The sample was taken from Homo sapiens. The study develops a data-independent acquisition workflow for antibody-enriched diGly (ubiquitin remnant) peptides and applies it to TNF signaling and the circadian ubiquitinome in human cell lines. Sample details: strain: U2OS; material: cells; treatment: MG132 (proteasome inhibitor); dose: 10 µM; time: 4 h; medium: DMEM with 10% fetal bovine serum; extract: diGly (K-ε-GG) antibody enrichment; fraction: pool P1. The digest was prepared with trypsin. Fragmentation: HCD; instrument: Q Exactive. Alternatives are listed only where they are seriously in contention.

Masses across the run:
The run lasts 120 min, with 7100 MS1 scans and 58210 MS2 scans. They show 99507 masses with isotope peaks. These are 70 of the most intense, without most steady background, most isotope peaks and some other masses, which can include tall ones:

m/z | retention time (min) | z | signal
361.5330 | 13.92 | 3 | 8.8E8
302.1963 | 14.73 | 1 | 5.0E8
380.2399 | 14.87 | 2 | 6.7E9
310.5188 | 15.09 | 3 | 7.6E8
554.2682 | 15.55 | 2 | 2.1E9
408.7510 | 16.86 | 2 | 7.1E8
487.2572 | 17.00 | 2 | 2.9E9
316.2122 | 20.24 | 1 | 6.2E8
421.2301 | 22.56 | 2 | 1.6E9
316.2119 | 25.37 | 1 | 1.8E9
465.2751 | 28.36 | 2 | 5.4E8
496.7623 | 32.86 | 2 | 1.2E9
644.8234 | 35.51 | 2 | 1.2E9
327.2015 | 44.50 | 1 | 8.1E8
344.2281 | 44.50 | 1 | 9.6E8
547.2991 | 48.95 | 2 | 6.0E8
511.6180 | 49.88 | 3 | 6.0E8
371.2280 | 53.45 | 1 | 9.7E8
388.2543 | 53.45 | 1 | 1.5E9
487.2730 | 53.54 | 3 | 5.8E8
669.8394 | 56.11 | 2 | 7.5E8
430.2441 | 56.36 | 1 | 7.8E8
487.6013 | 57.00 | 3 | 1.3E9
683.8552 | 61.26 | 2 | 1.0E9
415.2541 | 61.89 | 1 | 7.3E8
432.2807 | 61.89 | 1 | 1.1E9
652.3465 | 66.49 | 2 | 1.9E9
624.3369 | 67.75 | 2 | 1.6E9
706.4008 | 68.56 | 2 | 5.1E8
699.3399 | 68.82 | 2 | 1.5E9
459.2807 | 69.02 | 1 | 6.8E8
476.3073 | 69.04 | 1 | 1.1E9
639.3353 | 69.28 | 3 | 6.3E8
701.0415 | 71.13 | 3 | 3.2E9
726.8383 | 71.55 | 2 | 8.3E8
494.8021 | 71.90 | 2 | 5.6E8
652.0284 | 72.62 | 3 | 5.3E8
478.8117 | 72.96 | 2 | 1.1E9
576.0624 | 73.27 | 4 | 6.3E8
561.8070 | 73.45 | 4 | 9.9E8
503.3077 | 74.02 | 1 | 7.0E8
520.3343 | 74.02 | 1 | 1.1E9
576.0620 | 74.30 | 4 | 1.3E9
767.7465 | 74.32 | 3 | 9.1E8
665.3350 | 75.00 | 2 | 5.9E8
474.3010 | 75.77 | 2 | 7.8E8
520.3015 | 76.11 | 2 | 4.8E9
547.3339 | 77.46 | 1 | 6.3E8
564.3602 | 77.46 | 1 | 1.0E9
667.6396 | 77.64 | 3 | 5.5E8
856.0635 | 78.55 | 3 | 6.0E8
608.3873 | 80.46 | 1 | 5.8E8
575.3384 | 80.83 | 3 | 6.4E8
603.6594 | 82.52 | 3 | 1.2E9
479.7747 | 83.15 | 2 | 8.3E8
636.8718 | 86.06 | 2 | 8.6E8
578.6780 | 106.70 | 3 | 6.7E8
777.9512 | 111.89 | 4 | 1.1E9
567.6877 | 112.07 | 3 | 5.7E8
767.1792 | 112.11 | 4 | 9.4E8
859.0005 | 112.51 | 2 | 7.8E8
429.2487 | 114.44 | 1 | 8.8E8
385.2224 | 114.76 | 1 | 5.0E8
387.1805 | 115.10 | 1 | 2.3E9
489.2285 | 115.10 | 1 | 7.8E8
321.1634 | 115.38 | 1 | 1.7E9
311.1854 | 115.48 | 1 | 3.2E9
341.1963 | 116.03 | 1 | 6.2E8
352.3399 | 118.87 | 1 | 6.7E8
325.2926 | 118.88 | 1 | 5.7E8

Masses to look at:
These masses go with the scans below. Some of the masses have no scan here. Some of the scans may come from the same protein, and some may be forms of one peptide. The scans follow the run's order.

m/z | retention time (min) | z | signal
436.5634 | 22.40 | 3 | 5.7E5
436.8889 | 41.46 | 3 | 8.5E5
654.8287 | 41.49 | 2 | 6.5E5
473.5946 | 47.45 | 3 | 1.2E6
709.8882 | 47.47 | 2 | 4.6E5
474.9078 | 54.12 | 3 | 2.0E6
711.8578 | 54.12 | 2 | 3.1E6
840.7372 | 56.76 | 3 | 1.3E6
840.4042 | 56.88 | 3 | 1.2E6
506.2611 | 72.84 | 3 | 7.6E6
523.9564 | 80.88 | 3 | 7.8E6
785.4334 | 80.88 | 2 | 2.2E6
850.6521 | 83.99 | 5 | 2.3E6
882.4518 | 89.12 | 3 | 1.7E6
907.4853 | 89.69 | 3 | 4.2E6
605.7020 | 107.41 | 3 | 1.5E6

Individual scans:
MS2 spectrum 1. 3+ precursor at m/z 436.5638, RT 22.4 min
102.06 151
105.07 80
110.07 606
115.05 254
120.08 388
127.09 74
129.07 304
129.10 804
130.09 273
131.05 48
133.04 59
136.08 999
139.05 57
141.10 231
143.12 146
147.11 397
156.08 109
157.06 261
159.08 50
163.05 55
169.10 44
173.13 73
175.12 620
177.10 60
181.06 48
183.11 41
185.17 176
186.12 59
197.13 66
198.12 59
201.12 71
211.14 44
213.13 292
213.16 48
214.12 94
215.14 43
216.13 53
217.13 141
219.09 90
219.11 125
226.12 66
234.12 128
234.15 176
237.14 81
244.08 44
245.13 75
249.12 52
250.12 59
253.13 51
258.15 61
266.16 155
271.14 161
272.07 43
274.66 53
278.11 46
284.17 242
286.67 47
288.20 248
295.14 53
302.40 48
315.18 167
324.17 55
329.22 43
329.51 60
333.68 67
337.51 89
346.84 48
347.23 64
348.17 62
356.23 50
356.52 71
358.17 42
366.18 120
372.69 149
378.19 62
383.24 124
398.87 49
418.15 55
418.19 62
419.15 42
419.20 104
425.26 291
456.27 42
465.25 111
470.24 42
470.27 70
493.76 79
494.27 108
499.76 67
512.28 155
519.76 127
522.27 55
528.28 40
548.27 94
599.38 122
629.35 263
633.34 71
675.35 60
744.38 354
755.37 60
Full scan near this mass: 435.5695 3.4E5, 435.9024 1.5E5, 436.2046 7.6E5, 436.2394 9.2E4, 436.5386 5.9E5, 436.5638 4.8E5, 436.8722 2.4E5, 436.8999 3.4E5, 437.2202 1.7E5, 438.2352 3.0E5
Candidate: LK[+114.0429]NYYEVHK (99%)
Protein: Protein regulator of cytokinesis 1 (PRC1, O43663)
Matched peaks: 102.06 -> immonium E | 110.07 -> immonium H | 129.10 -> y_1-H2O | 130.09 -> y_1-NH3 | 136.08 -> immonium Y | 147.11 -> y_1 | 266.16 -> y_2-H2O | 284.17 -> y_2 | 348.17 -> internal EVH-H2O | 356.23 -> b_2 | 366.18 -> internal EVH | 383.24 -> y_3 | 398.87 -> y_8 3+ | 470.27 -> b_3 | 494.27 -> y_4-H2O | 512.28 -> y_4 | 633.34 -> b_4 | 675.35 -> y_5

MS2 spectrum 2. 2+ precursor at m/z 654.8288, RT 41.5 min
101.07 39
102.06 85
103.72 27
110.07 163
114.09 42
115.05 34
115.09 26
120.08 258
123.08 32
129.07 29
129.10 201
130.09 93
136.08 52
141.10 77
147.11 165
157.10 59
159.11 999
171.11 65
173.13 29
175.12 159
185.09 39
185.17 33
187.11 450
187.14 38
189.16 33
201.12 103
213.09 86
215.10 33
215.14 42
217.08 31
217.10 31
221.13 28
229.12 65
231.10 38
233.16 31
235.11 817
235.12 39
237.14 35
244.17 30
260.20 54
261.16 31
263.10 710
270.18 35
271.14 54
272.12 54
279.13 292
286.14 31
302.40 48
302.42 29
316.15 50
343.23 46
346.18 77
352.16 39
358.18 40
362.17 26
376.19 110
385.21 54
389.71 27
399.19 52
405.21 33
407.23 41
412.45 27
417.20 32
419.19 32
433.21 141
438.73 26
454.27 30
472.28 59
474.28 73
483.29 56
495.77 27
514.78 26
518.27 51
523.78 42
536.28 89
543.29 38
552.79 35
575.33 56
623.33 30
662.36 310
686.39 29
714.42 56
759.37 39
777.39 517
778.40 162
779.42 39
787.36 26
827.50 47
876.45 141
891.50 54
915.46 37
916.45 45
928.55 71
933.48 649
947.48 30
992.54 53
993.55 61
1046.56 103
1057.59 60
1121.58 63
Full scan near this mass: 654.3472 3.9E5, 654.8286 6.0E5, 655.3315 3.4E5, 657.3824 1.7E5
Candidate: DFIGVDSTGK[+114.0429]R (99%)
Protein: Translation initiation factor eIF2B subunit gamma (EIF2B3, Q9NR50)
Matched peaks: 120.08 -> immonium F | 129.10 -> internal GV-CO | 157.10 -> internal GV | 171.11 -> internal IG | 175.12 -> y_1 | 187.11 -> internal VD-CO | 215.10 -> internal VD | 233.16 -> internal FI-CO | 235.11 -> a_2 | 261.16 -> internal FI | 263.10 -> b_2 | 270.18 -> internal IGV | 272.12 -> internal GVD | 358.18 -> b_3-H2O | 376.19 -> b_3 | 385.21 -> internal IGVD | 405.21 -> a_4 | 433.21 -> b_4 | 438.73 -> y_7 2+ | 474.28 -> y_3 | 514.78 -> y_9-H2O 2+ | 523.78 -> y_9 2+ | 575.33 -> y_4 | 662.36 -> y_5 | 759.37 -> y_6-H2O | 777.39 -> y_6 | 876.45 -> y_7 | 915.46 -> y_8-H2O | 916.45 -> y_8-NH3 | 933.48 -> y_8 | 1046.56 -> y_9

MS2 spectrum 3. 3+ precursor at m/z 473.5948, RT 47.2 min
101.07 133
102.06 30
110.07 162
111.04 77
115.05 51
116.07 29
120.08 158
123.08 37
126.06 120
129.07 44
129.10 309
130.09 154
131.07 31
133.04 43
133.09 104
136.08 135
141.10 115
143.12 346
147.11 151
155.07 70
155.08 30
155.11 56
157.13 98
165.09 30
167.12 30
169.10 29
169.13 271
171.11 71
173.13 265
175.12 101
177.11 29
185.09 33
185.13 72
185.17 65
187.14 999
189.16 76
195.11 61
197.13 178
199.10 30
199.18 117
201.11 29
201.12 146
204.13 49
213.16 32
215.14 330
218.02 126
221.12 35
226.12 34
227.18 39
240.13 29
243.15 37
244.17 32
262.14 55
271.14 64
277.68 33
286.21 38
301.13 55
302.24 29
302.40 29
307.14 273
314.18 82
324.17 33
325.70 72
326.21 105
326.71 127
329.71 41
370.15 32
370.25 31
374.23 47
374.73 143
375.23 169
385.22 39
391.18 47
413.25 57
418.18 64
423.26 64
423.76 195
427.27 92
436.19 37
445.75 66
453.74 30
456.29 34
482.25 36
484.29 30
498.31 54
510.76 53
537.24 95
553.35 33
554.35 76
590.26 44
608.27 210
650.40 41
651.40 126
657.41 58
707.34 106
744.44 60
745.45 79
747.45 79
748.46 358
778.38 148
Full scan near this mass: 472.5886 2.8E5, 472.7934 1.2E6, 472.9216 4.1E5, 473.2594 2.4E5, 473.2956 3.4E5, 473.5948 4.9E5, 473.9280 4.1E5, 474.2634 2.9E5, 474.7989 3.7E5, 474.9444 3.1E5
Candidate: TLLAK[+114.0429]AVATEC[+57.0215]K (99%)
Protein: Katanin p60 ATPase-containing subunit A1 (KATNA1, O75449) (or a close relative)
Matched peaks: 102.06 -> immonium E | 129.10 -> y_1-H2O | 130.09 -> y_1-NH3 | 133.04 -> immonium C(cam) | 147.11 -> y_1 | 187.14 -> a_2 | 197.13 -> b_2-H2O | 215.14 -> b_2 | 307.14 -> y_2 | 385.22 -> internal AK[+114.0429]A | 413.25 -> internal K[+114.0429]AV | 418.18 -> y_3-H2O | 427.27 -> internal LAK[+114.0429] | 436.19 -> y_3 | 484.29 -> internal AK[+114.0429]AV | 498.31 -> internal LAK[+114.0429]A | 510.76 -> y_8 2+ | 537.24 -> y_4 | 590.26 -> y_5-H2O | 608.27 -> y_5 | 707.34 -> y_6 | 778.38 -> y_7

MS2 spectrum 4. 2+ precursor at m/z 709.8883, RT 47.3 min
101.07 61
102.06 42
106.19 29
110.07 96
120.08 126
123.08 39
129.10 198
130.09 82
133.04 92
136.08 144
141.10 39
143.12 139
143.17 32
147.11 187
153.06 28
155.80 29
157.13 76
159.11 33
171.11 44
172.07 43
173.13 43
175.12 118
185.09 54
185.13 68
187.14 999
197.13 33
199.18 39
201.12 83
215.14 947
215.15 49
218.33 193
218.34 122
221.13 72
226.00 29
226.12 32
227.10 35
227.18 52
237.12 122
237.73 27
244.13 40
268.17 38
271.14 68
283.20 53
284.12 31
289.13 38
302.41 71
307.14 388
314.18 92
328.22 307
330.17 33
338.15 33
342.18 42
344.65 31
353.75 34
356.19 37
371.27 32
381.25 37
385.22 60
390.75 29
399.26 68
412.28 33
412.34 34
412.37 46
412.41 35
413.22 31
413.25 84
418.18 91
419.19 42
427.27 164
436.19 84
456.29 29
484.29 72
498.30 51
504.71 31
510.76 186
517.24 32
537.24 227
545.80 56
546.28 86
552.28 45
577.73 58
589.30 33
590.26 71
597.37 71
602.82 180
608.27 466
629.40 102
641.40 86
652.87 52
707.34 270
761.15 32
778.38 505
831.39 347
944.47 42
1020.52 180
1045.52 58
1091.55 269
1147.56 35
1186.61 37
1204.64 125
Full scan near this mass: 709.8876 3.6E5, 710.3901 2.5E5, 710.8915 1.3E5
The same neutral mass as scan 3, at another charge and at about the same time. The peaks in common include scan 3's y_1, y_2, y_3, y_4, y_5, y_6, y_7 and y_8 2+.
Candidate: TLLAK[+114.0429]AVATEC[+57.0215]K (99%)
Protein: Katanin p60 ATPase-containing subunit A1 (KATNA1, O75449) (or a close relative)
Matched peaks: 102.06 -> immonium E | 129.10 -> y_1-H2O | 130.09 -> y_1-NH3 | 133.04 -> immonium C(cam) | 143.12 -> internal AV-CO | 147.11 -> y_1 | 157.13 -> internal LA-CO | 171.11 -> internal AV | 185.13 -> internal LA | 187.14 -> a_2 | 197.13 -> b_2-H2O | 199.18 -> internal LL-CO | 215.14 -> b_2 | 227.18 -> internal LL | 289.13 -> y_2-H2O | 307.14 -> y_2 | 314.18 -> internal AK[+114.0429] | 328.22 -> b_3 | 371.27 -> a_4 | 381.25 -> b_4-H2O | 385.22 -> internal AK[+114.0429]A | 399.26 -> b_4 | 413.25 -> internal K[+114.0429]AV | 418.18 -> y_3-H2O | 427.27 -> internal LAK[+114.0429] | 436.19 -> y_3 | 484.29 -> internal AK[+114.0429]AV | 498.30 -> internal LAK[+114.0429]A | 510.76 -> y_8 2+ | 537.24 -> y_4 | 546.28 -> y_9 2+ | 590.26 -> y_5-H2O | 602.82 -> y_10 2+ | 608.27 -> y_5 | 641.40 -> b_5 | 707.34 -> y_6 | 778.38 -> y_7 | 1020.52 -> y_8 | 1091.55 -> y_9 | 1204.64 -> y_10

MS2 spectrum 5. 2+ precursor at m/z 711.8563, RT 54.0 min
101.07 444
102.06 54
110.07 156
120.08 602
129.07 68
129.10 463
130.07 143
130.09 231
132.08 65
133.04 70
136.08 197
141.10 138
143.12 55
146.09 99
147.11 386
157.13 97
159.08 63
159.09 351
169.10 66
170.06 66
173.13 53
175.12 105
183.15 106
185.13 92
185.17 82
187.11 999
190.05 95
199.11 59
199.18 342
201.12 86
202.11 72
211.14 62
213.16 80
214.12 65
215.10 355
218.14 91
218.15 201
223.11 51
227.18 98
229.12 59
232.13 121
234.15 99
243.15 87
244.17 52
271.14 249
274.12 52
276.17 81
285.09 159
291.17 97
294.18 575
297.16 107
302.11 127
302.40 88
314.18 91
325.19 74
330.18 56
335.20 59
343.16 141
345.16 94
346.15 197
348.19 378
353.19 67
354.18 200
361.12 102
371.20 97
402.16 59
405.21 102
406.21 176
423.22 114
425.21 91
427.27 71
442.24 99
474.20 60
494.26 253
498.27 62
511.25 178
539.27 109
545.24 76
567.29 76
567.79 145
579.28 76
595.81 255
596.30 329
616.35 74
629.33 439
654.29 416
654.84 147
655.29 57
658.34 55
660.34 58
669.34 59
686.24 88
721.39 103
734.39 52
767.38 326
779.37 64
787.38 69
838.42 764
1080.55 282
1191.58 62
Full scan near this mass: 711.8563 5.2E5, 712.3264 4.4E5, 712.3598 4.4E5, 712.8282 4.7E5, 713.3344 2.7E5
Candidate: DVQK[+114.0429]ALC[+57.0215]AEFK (99%)
Protein: Translation initiation factor eIF2B subunit gamma (EIF2B3, Q9NR50)
Matched peaks: 101.07 -> immonium Q | 102.06 -> immonium E | 120.08 -> immonium F | 129.10 -> y_1-H2O | 130.09 -> y_1-NH3 | 133.04 -> immonium C(cam) | 147.11 -> y_1 | 187.11 -> a_2 | 215.10 -> b_2 | 276.17 -> y_2-H2O | 294.18 -> y_2 | 343.16 -> b_3 | 345.16 -> internal ALC[+57.0215] | 361.12 -> internal C[+57.0215]AE | 405.21 -> y_3-H2O | 423.22 -> y_3 | 427.27 -> internal K[+114.0429]AL | 442.24 -> internal QK[+114.0429]A | 474.20 -> internal LC[+57.0215]AE | 494.26 -> y_4 | 567.29 -> b_4-H2O | 595.81 -> y_9-H2O 2+ | 596.30 -> y_9-NH3 2+ | 654.29 -> y_5 | 767.38 -> y_6 | 838.42 -> y_7 | 1080.55 -> y_8 | 1191.58 -> y_9-NH3

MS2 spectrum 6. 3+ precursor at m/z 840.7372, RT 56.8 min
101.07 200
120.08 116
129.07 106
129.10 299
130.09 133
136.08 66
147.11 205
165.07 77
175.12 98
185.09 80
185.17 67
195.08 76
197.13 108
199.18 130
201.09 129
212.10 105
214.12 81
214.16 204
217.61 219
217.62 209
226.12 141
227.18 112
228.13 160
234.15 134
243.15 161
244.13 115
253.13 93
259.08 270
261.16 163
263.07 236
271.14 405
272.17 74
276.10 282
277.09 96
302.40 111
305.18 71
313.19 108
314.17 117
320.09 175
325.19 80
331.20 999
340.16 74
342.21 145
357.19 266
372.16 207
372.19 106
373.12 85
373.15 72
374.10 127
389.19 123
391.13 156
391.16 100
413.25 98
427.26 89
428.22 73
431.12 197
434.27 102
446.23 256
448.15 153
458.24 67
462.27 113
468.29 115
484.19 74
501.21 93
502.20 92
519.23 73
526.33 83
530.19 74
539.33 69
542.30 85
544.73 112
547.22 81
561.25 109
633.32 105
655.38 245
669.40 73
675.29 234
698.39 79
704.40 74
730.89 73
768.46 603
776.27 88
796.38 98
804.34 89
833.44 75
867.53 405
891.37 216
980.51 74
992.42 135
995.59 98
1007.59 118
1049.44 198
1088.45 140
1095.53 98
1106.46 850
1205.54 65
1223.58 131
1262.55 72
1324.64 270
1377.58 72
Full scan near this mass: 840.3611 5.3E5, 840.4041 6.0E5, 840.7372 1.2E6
Candidate: VK[+114.0429]AELLVQM[+15.9949]DGVGGTSENDDPSK isolated at M+1 (99%)
Protein: Katanin p60 ATPase-containing subunit A1 (KATNA1, O75449)
Matched peaks: 101.07 -> immonium Q | 129.10 -> y_1-H2O | 130.09 -> y_1-NH3 | 147.11 -> y_1 | 185.09 -> internal PS | 199.18 -> internal LL-CO | 201.09 -> internal AE | 214.12 -> internal GVG | 227.18 -> internal LL | 228.13 -> internal VQ | 234.15 -> y_2 | 263.07 -> internal M[+15.9949]D | 271.14 -> internal GVGG | 276.10 -> internal QM[+15.9949] | 313.19 -> y_3-H2O | 314.17 -> y_3-NH3 | 320.09 -> internal M[+15.9949]DG | 325.19 -> b_2-NH3 | 331.20 -> y_3 | 342.21 -> b_2 | 391.13 -> internal QM[+15.9949]D | 413.25 -> b_3 | 427.26 -> internal AELL | 428.22 -> y_4-H2O | 434.27 -> b_7 2+ | 446.23 -> y_4 | 448.15 -> internal QM[+15.9949]DG | 542.30 -> b_4 | 544.73 -> y_11-H2O 2+ | 561.25 -> y_5 | 655.38 -> b_5 | 675.29 -> y_6 | 768.46 -> b_6 | 804.34 -> y_7 | 867.53 -> b_7 | 891.37 -> y_8 | 992.42 -> y_9 | 995.59 -> b_8 | 1049.44 -> y_10 | 1088.45 -> y_11-H2O | 1106.46 -> y_11 | 1262.55 -> y_13 | 1377.58 -> y_14

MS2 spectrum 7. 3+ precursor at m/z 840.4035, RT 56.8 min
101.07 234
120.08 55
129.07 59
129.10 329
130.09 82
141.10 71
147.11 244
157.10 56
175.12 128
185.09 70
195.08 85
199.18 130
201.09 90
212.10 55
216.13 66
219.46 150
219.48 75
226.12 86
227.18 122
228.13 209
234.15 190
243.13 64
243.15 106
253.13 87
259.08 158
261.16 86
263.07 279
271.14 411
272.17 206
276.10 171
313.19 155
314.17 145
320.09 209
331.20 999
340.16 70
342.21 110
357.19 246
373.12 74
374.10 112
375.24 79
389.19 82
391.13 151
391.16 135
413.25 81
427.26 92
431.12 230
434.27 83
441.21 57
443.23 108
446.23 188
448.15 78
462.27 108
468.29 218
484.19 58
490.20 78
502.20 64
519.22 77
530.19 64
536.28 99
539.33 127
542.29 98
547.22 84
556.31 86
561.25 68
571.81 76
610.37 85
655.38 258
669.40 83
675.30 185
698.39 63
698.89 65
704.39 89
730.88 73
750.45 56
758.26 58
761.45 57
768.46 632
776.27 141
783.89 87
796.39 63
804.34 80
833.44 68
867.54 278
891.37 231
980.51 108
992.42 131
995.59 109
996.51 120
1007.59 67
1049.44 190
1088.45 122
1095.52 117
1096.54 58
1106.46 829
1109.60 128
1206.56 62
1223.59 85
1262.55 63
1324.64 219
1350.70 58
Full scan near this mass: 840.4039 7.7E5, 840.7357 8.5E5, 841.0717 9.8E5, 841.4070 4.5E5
Candidate: VK[+114.0429]AELLVQM[+15.9949]DGVGGTSENDDPSK (99%)
Protein: Katanin p60 ATPase-containing subunit A1 (KATNA1, O75449)
Matched peaks: 101.07 -> immonium Q | 129.10 -> y_1-H2O | 130.09 -> y_1-NH3 | 147.11 -> y_1 | 157.10 -> y_3-H2O 2+ | 185.09 -> internal PS | 199.18 -> internal LL-CO | 201.09 -> internal AE | 216.13 -> y_2-H2O | 227.18 -> internal LL | 228.13 -> internal VQ | 234.15 -> y_2 | 243.13 -> internal EL | 263.07 -> internal M[+15.9949]D | 271.14 -> internal GVGG | 276.10 -> internal QM[+15.9949] | 313.19 -> y_3-H2O | 314.17 -> y_3-NH3 | 320.09 -> internal M[+15.9949]DG | 331.20 -> y_3 | 342.21 -> b_2 | 413.25 -> b_3 | 427.26 -> internal AELL | 434.27 -> b_7 2+ | 443.23 -> internal K[+114.0429]AE | 446.23 -> y_4 | 448.15 -> internal QM[+15.9949]DG | 490.20 -> internal VQM[+15.9949]D | 542.29 -> b_4 | 556.31 -> internal K[+114.0429]AEL | 561.25 -> y_5 | 571.81 -> b_9 2+ | 655.38 -> b_5 | 675.30 -> y_6 | 750.45 -> b_6-H2O | 768.46 -> b_6 | 804.34 -> y_7 | 867.54 -> b_7 | 891.37 -> y_8 | 992.42 -> y_9 | 995.59 -> b_8 | 1049.44 -> y_10 | 1088.45 -> y_11-H2O | 1106.46 -> y_11 | 1262.55 -> y_13

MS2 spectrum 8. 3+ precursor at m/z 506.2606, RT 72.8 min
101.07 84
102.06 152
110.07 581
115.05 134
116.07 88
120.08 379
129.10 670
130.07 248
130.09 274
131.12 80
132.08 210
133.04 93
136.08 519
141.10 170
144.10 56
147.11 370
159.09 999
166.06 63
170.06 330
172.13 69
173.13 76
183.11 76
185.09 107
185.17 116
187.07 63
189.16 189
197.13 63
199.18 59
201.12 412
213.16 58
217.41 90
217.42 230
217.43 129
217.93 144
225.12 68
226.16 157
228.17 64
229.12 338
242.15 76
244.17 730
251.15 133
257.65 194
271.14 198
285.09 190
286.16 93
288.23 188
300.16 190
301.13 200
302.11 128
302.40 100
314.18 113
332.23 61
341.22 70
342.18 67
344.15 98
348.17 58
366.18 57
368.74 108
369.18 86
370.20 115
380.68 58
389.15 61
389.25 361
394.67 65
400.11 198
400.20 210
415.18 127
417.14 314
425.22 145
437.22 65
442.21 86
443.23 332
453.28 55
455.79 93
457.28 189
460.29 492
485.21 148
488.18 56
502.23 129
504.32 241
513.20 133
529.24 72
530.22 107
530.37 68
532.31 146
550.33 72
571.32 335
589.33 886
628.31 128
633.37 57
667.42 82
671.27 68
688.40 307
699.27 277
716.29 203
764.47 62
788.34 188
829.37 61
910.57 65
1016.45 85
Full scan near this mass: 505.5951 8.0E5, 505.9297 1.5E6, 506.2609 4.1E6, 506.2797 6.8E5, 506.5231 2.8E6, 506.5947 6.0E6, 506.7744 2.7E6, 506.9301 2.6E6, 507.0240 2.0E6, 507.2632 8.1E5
Candidate: WDDIADLVEAK[+114.0429]K (99%)
Protein: Katanin p60 ATPase-containing subunit A1 (KATNA1, O75449)
Matched peaks: 102.06 -> immonium E | 129.10 -> y_1-H2O | 130.09 -> y_1-NH3 | 147.11 -> y_1 | 159.09 -> immonium W | 286.16 -> y_4-H2O 2+ | 300.16 -> internal DIA | 302.11 -> b_2 | 344.15 -> internal DDI | 389.15 -> a_3 | 389.25 -> y_2 | 415.18 -> internal DDIA | 417.14 -> b_3 | 425.22 -> internal EAK[+114.0429]-H2O | 443.23 -> internal EAK[+114.0429] | 460.29 -> y_3 | 502.23 -> a_4 | 530.22 -> b_4 | 571.32 -> y_4-H2O | 589.33 -> y_4 | 688.40 -> y_5 | 716.29 -> b_6 | 829.37 -> b_7

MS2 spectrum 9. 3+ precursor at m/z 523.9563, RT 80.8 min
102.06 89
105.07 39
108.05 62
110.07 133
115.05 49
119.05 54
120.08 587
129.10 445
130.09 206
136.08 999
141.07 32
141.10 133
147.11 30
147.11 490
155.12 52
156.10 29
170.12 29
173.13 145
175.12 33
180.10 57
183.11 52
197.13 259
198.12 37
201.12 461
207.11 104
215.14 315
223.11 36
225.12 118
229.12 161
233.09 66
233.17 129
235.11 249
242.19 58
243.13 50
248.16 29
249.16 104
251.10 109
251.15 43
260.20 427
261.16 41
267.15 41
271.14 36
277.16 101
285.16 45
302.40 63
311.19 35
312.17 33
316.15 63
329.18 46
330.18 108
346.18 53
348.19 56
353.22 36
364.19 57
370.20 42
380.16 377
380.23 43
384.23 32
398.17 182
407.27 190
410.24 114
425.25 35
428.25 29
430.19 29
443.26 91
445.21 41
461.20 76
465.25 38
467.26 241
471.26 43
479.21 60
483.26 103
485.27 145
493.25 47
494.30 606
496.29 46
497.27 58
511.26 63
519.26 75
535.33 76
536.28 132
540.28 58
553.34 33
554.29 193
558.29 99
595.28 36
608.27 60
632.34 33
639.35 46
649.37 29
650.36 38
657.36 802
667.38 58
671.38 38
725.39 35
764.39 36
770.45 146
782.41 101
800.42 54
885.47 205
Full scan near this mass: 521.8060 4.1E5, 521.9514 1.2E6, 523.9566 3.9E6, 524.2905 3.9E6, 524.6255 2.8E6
Candidate: ELK[+114.0429]SLDIYSFIK (99%)
Protein: Translation initiation factor eIF2B subunit gamma (EIF2B3, Q9NR50)
Matched peaks: 102.06 -> a_1 | 120.08 -> immonium F | 129.10 -> y_1-H2O | 130.09 -> y_1-NH3 | 136.08 -> immonium Y | 147.11 -> y_1 | 173.13 -> internal SL-CO | 183.11 -> internal SL-H2O | 201.12 -> internal SL | 207.11 -> internal SF-CO | 215.14 -> a_2 | 223.11 -> internal YS-CO | 225.12 -> b_2-H2O | 229.12 -> internal LD | 233.09 -> internal YS-H2O | 233.17 -> internal FI-CO | 235.11 -> internal SF | 242.19 -> y_2-H2O | 243.13 -> b_2 | 249.16 -> internal IY-CO | 251.10 -> internal YS | 260.20 -> y_2 | 261.16 -> internal FI | 277.16 -> internal IY | 312.17 -> internal K[+114.0429]S-H2O | 316.15 -> internal SLD | 329.18 -> y_5 2+ | 330.18 -> internal K[+114.0429]S | 346.18 -> internal IYS-H2O | 348.19 -> internal SFI | 364.19 -> internal IYS | 380.16 -> internal YSF-H2O | 398.17 -> internal YSF | 407.27 -> y_3 | 425.25 -> internal LK[+114.0429]S-H2O | 443.26 -> internal LK[+114.0429]S | 467.26 -> b_3-H2O | 479.21 -> internal DIYS | 485.27 -> b_3 | 494.30 -> y_4 | 511.26 -> internal IYSF | 554.29 -> b_4-H2O | 558.29 -> internal K[+114.0429]SLD | 639.35 -> y_5-H2O | 657.36 -> y_5 | 667.38 -> b_5-H2O | 770.45 -> y_6 | 782.41 -> b_6-H2O | 800.42 -> b_6 | 885.47 -> y_7

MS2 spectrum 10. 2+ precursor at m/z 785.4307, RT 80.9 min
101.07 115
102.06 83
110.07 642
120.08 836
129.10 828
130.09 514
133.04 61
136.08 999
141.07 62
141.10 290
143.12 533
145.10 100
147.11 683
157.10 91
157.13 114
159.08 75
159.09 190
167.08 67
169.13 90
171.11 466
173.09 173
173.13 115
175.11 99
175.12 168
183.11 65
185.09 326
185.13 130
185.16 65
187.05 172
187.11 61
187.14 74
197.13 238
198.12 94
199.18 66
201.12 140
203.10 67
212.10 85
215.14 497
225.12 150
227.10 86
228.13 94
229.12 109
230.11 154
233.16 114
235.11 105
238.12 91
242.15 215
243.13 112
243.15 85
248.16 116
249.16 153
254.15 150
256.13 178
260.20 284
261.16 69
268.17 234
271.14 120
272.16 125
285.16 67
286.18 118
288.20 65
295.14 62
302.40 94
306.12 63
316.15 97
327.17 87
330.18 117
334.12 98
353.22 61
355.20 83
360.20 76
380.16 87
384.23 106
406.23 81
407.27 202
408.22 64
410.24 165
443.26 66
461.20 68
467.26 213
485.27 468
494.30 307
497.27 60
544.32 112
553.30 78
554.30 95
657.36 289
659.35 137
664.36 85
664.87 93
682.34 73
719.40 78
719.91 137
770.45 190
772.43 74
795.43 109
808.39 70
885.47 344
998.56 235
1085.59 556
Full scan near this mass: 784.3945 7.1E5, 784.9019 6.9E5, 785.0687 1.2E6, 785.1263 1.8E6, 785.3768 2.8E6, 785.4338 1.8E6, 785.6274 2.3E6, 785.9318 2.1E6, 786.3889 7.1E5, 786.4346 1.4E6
Same neutral mass as scan 9, in a different charge state and at about the same time. Shared peaks include scan 9's b_3, y_1, y_2, y_3, y_4, y_5, y_6 and y_7.
Candidate: ELK[+114.0429]SLDIYSFIK (99%)
Protein: Translation initiation factor eIF2B subunit gamma (EIF2B3, Q9NR50)
Matched peaks: 102.06 -> a_1 | 120.08 -> immonium F | 129.10 -> y_1-H2O | 130.09 -> y_1-NH3 | 136.08 -> immonium Y | 147.11 -> y_1 | 215.14 -> a_2 | 225.12 -> b_2-H2O | 243.13 -> b_2 | 260.20 -> y_2 | 316.15 -> internal SLD | 407.27 -> y_3 | 443.26 -> internal LK[+114.0429]S | 467.26 -> b_3-H2O | 485.27 -> b_3 | 494.30 -> y_4 | 554.30 -> b_4-H2O | 657.36 -> y_5 | 664.36 -> y_10 2+ | 664.87 -> y_10 2+ isotope | 770.45 -> y_6 | 885.47 -> y_7 | 998.56 -> y_8 | 1085.59 -> y_9

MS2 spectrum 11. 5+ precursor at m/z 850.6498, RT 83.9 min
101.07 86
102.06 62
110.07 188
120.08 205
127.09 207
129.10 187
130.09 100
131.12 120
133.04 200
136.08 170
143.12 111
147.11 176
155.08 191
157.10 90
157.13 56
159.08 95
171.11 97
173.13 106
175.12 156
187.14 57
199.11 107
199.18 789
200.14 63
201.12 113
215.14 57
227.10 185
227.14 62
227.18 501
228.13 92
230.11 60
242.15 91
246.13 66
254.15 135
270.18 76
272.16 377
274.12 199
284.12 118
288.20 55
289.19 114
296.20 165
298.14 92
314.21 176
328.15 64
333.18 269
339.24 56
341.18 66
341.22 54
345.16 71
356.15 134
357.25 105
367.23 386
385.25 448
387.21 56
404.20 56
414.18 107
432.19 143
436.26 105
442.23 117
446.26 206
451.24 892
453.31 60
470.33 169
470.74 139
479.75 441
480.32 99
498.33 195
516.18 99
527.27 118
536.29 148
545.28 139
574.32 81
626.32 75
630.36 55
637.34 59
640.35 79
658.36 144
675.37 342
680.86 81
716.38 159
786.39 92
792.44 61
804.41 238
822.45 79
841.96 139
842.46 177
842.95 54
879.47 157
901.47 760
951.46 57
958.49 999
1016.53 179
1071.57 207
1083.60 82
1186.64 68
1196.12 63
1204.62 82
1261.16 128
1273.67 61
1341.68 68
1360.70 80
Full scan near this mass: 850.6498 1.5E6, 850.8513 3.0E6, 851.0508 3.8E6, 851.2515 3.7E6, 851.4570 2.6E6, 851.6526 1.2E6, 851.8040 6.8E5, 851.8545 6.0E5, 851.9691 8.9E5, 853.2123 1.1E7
Candidate: LLSALC[+57.0215]PEEPPVHSSAQIVSK[+114.0429]HLVGVDSLIGPETQIGEK (90%)
Protein: Translation initiation factor eIF2B subunit gamma (EIF2B3, Q9NR50)
Matched peaks: 101.07 -> immonium Q | 102.06 -> immonium E | 110.07 -> immonium H | 127.09 -> internal GP-CO | 129.10 -> y_1-H2O | 130.09 -> y_1-NH3 | 133.04 -> immonium C(cam) | 143.12 -> internal IG-CO | 147.11 -> y_1 | 155.08 -> internal GP | 157.10 -> internal VG | 159.08 -> internal SA | 171.11 -> internal IG | 173.13 -> internal LS-CO | 199.11 -> internal PE-CO | 199.18 -> a_2 | 201.12 -> internal LS | 227.10 -> internal PE | 227.18 -> b_2 | 230.11 -> internal TQ | 242.15 -> internal QI | 246.13 -> internal LC[+57.0215]-CO | 254.15 -> internal LSA-H2O | 270.18 -> internal LVG | 272.16 -> internal LSA | 274.12 -> internal LC[+57.0215] | 284.12 -> internal GPE | 296.20 -> b_3-H2O | 314.21 -> b_3 | 328.15 -> internal PET | 333.18 -> y_3 | 341.22 -> internal QIV | 345.16 -> internal ALC[+57.0215] | 356.15 -> internal PEE | 357.25 -> a_4 | 367.23 -> b_4-H2O | 385.25 -> b_4 | 432.19 -> internal SALC[+57.0215] | 442.23 -> y_8-H2O 2+ | 446.26 -> y_4 | 451.24 -> y_8 2+ | 470.33 -> a_5 | 470.74 -> y_9-H2O 2+ | 479.75 -> y_9 2+ | 480.32 -> b_5-H2O | 498.33 -> b_5 | 516.18 -> internal C[+57.0215]PEE | 536.29 -> y_10 2+ | 574.32 -> y_5 | 626.32 -> internal PETQIG | 630.36 -> a_6 | 640.35 -> b_6-H2O | 658.36 -> b_6 | 675.37 -> y_6 | 804.41 -> y_7 | 901.47 -> y_8 | 958.49 -> y_9 | 1071.57 -> y_10 | 1341.68 -> y_37 3+

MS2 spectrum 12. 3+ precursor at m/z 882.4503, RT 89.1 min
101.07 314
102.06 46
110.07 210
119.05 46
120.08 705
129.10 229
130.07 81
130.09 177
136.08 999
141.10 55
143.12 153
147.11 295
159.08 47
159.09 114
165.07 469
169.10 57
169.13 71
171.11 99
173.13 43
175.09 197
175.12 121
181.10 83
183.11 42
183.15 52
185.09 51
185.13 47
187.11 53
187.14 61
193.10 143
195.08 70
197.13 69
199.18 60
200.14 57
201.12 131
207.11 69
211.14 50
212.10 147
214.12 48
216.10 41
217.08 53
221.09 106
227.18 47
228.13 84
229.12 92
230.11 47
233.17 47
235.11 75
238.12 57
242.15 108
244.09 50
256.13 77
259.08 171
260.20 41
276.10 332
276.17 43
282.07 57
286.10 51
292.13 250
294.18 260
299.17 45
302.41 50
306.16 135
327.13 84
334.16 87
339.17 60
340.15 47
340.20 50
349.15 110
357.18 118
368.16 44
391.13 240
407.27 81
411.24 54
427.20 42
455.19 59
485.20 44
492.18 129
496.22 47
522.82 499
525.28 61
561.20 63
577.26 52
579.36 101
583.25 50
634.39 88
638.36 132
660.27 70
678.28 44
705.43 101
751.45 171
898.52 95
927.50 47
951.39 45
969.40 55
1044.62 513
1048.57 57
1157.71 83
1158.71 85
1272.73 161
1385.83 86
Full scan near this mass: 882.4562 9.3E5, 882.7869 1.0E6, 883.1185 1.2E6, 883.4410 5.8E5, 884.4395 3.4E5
Candidate: M[+15.9949]QDTSVSFGYQLDLPK[+114.0429]ANLLFK (99%)
Protein: Mitochondrial import receptor subunit TOM40 homolog (TOMM40, O96008)
Matched peaks: 101.07 -> immonium Q | 120.08 -> immonium F | 129.10 -> y_1-H2O | 130.09 -> y_1-NH3 | 136.08 -> immonium Y | 147.11 -> y_1 | 169.10 -> internal SV-H2O | 183.15 -> internal LP-CO | 187.11 -> internal SV | 193.10 -> internal GY-CO | 199.18 -> internal LL-CO | 200.14 -> internal NL-CO | 201.12 -> internal LD-CO | 207.11 -> internal SF-CO | 211.14 -> internal LP | 212.10 -> b_2-CH4SO | 216.10 -> internal QD-CO | 217.08 -> internal DT | 221.09 -> internal GY | 227.18 -> internal LL | 228.13 -> internal NL | 229.12 -> internal LD | 235.11 -> internal SF | 242.15 -> internal QL | 244.09 -> internal QD | 259.08 -> b_2-NH3 | 276.10 -> b_2 | 276.17 -> y_2-H2O | 292.13 -> internal YQ | 294.18 -> y_2 | 299.17 -> internal ANL | 327.13 -> b_3-CH4SO | 340.20 -> internal PK[+114.0429] | 349.15 -> internal GYQ | 357.18 -> internal QLD | 368.16 -> internal FGY | 391.13 -> b_3 | 407.27 -> y_3 | 411.24 -> internal PK[+114.0429]A | 455.19 -> internal SFGY | 492.18 -> b_4 | 496.22 -> internal FGYQ | 522.82 -> y_8 2+ | 525.28 -> internal PK[+114.0429]AN | 561.20 -> b_5-H2O | 579.36 -> y_9 2+ | 634.39 -> y_5 | 638.36 -> internal PK[+114.0429]ANL | 660.27 -> b_6-H2O | 678.28 -> b_6 | 705.43 -> y_6 | 751.45 -> internal PK[+114.0429]ANLL | 951.39 -> b_9-H2O | 969.40 -> b_9 | 1044.62 -> y_8 | 1157.71 -> y_9 | 1158.71 -> y_9 isotope | 1272.73 -> y_10

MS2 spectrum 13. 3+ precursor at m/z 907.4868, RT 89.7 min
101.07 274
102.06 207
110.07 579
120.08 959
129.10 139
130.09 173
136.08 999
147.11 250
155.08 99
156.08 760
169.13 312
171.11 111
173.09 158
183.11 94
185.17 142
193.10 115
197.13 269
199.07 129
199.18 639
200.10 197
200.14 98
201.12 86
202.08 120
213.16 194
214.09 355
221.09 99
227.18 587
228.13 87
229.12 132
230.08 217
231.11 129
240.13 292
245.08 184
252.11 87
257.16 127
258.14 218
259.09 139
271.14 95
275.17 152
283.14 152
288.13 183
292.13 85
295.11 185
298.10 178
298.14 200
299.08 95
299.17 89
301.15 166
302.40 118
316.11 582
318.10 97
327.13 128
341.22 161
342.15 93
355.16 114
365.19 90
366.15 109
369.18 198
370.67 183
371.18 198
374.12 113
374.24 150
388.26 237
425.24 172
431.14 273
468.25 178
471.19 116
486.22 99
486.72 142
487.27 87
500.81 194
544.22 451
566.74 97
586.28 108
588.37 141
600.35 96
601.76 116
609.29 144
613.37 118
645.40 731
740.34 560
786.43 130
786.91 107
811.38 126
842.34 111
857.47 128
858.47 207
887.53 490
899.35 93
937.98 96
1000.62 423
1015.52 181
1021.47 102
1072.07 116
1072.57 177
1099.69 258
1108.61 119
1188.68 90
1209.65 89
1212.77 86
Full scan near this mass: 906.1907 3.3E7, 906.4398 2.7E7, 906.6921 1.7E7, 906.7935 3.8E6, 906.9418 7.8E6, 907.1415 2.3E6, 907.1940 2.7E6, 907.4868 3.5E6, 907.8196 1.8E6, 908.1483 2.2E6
Candidate: LLFM[+15.9949]ANEADLDEELVIK[+114.0429]GSILQK isolated at M+1 (90%)
Protein: Translation initiation factor eIF2B subunit gamma (EIF2B3, Q9NR50)
Matched peaks: 101.07 -> immonium Q | 102.06 -> immonium E | 120.08 -> immonium F | 129.10 -> y_1-H2O | 130.09 -> y_1-NH3 | 147.11 -> y_1 | 199.18 -> a_2 | 227.18 -> b_2 | 257.16 -> y_2-H2O | 258.14 -> y_2-NH3 | 275.17 -> y_2 | 366.15 -> internal FM[+15.9949]A | 374.12 -> internal DEE | 374.24 -> b_3 | 388.26 -> y_3 | 500.81 -> y_8 2+ | 588.37 -> y_5 | 645.40 -> y_6 | 887.53 -> y_7 | 1000.62 -> y_8 | 1021.47 -> b_9 | 1099.69 -> y_9 | 1212.77 -> y_10

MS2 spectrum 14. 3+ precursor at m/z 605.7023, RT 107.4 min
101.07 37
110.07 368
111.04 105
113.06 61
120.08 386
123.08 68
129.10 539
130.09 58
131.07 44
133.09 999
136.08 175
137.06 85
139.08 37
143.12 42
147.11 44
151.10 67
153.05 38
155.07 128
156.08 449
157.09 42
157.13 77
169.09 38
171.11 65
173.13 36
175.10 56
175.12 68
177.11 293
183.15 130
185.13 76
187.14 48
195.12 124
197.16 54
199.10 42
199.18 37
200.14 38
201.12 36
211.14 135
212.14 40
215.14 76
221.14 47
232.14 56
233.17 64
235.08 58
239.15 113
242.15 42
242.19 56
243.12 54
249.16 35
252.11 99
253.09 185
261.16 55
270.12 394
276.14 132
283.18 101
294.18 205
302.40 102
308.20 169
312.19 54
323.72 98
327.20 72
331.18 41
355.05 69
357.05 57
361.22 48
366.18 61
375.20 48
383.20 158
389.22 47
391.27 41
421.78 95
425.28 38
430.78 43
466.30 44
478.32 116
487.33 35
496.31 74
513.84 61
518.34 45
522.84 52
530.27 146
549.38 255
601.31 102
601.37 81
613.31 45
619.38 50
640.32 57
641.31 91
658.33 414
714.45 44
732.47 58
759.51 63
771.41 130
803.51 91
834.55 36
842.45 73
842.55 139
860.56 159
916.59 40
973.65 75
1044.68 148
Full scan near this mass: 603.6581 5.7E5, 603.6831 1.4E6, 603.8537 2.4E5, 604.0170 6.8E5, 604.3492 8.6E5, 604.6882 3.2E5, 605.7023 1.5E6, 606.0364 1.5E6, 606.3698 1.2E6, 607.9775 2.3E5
Candidate: KLPPLPLTLALGAFLNH (99%)
Protein: Mitochondrial import receptor subunit TOM40 homolog (TOMM40, O96008)
Matched peaks: 110.07 -> immonium H | 120.08 -> immonium F | 156.08 -> y_1 | 242.15 -> internal ALG | 242.19 -> b_2 | 252.11 -> y_2-H2O | 253.09 -> y_2-NH3 | 270.12 -> y_2 | 276.14 -> internal GAF | 294.18 -> internal PLT-H2O | 308.20 -> internal LPP | 312.19 -> internal PLT | 323.72 -> b_6 2+ | 366.18 -> y_3-NH3 | 375.20 -> internal FLN | 383.20 -> y_3 | 389.22 -> internal LGAF | 421.78 -> b_8-H2O 2+ | 425.28 -> internal LPLT | 430.78 -> b_8 2+ | 478.32 -> b_9-H2O 2+ | 487.33 -> b_9 2+ | 496.31 -> internal PLTLA | 513.84 -> b_10-H2O 2+ | 518.34 -> internal PPLPL | 522.84 -> b_10 2+ | 530.27 -> y_4 | 549.38 -> b_5 | 601.31 -> y_5 | 619.38 -> internal PPLPLT | 641.31 -> y_6-NH3 | 658.33 -> y_6 | 759.51 -> b_7 | 771.41 -> y_7 | 842.45 -> y_8 | 842.55 -> b_8-H2O | 860.56 -> b_8 | 973.65 -> b_9 | 1044.68 -> b_10

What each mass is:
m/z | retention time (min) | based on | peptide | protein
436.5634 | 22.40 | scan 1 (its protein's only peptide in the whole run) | LK[+114.0429]NYYEVHK | PRC1 (rests on one peptide)
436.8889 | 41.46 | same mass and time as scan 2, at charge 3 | DFIGVDSTGK[+114.0429]R | EIF2B3
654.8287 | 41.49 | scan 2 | DFIGVDSTGK[+114.0429]R | EIF2B3
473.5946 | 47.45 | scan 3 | TLLAK[+114.0429]AVATEC[+57.0215]K | KATNA1 (or a close relative)
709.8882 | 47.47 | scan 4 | TLLAK[+114.0429]AVATEC[+57.0215]K | KATNA1 (or a close relative)
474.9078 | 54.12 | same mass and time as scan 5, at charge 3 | DVQK[+114.0429]ALC[+57.0215]AEFK | EIF2B3
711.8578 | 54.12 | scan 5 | DVQK[+114.0429]ALC[+57.0215]AEFK | EIF2B3
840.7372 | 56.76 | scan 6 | VK[+114.0429]AELLVQM[+15.9949]DGVGGTSENDDPSK isolated at M+1 | KATNA1
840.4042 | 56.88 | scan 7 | VK[+114.0429]AELLVQM[+15.9949]DGVGGTSENDDPSK | KATNA1
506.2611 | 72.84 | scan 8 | WDDIADLVEAK[+114.0429]K | KATNA1
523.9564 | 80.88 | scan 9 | ELK[+114.0429]SLDIYSFIK | EIF2B3
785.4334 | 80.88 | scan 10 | ELK[+114.0429]SLDIYSFIK | EIF2B3
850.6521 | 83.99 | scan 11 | LLSALC[+57.0215]PEEPPVHSSAQIVSK[+114.0429]HLVGVDSLIGPETQIGEK | EIF2B3
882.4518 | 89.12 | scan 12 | M[+15.9949]QDTSVSFGYQLDLPK[+114.0429]ANLLFK | TOMM40
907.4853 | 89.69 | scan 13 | LLFM[+15.9949]ANEADLDEELVIK[+114.0429]GSILQK isolated at M+1 | EIF2B3
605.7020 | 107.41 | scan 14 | KLPPLPLTLALGAFLNH | TOMM40

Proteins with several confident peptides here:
- Scans 2, 5, 9, 10, 11 and 13: 5 peptides of Translation initiation factor eIF2B subunit gamma (EIF2B3, Q9NR50). These scans cover residues 58-68, 156-189, 257-268 and 329-367 of its 452 residues.
- Scans 3, 4, 6, 7 and 8: 3 peptides of Katanin p60 ATPase-containing subunit A1 (KATNA1, O75449). These scans cover residues 208-219, 256-267 and 329-351 of its 491 residues. 1 of the peptides could also come from a close relative.
- Scans 12 and 14: 2 peptides of Mitochondrial import receptor subunit TOM40 homolog (TOMM40, O96008). These scans cover residues 294-315 and 331-347 of its 361 residues.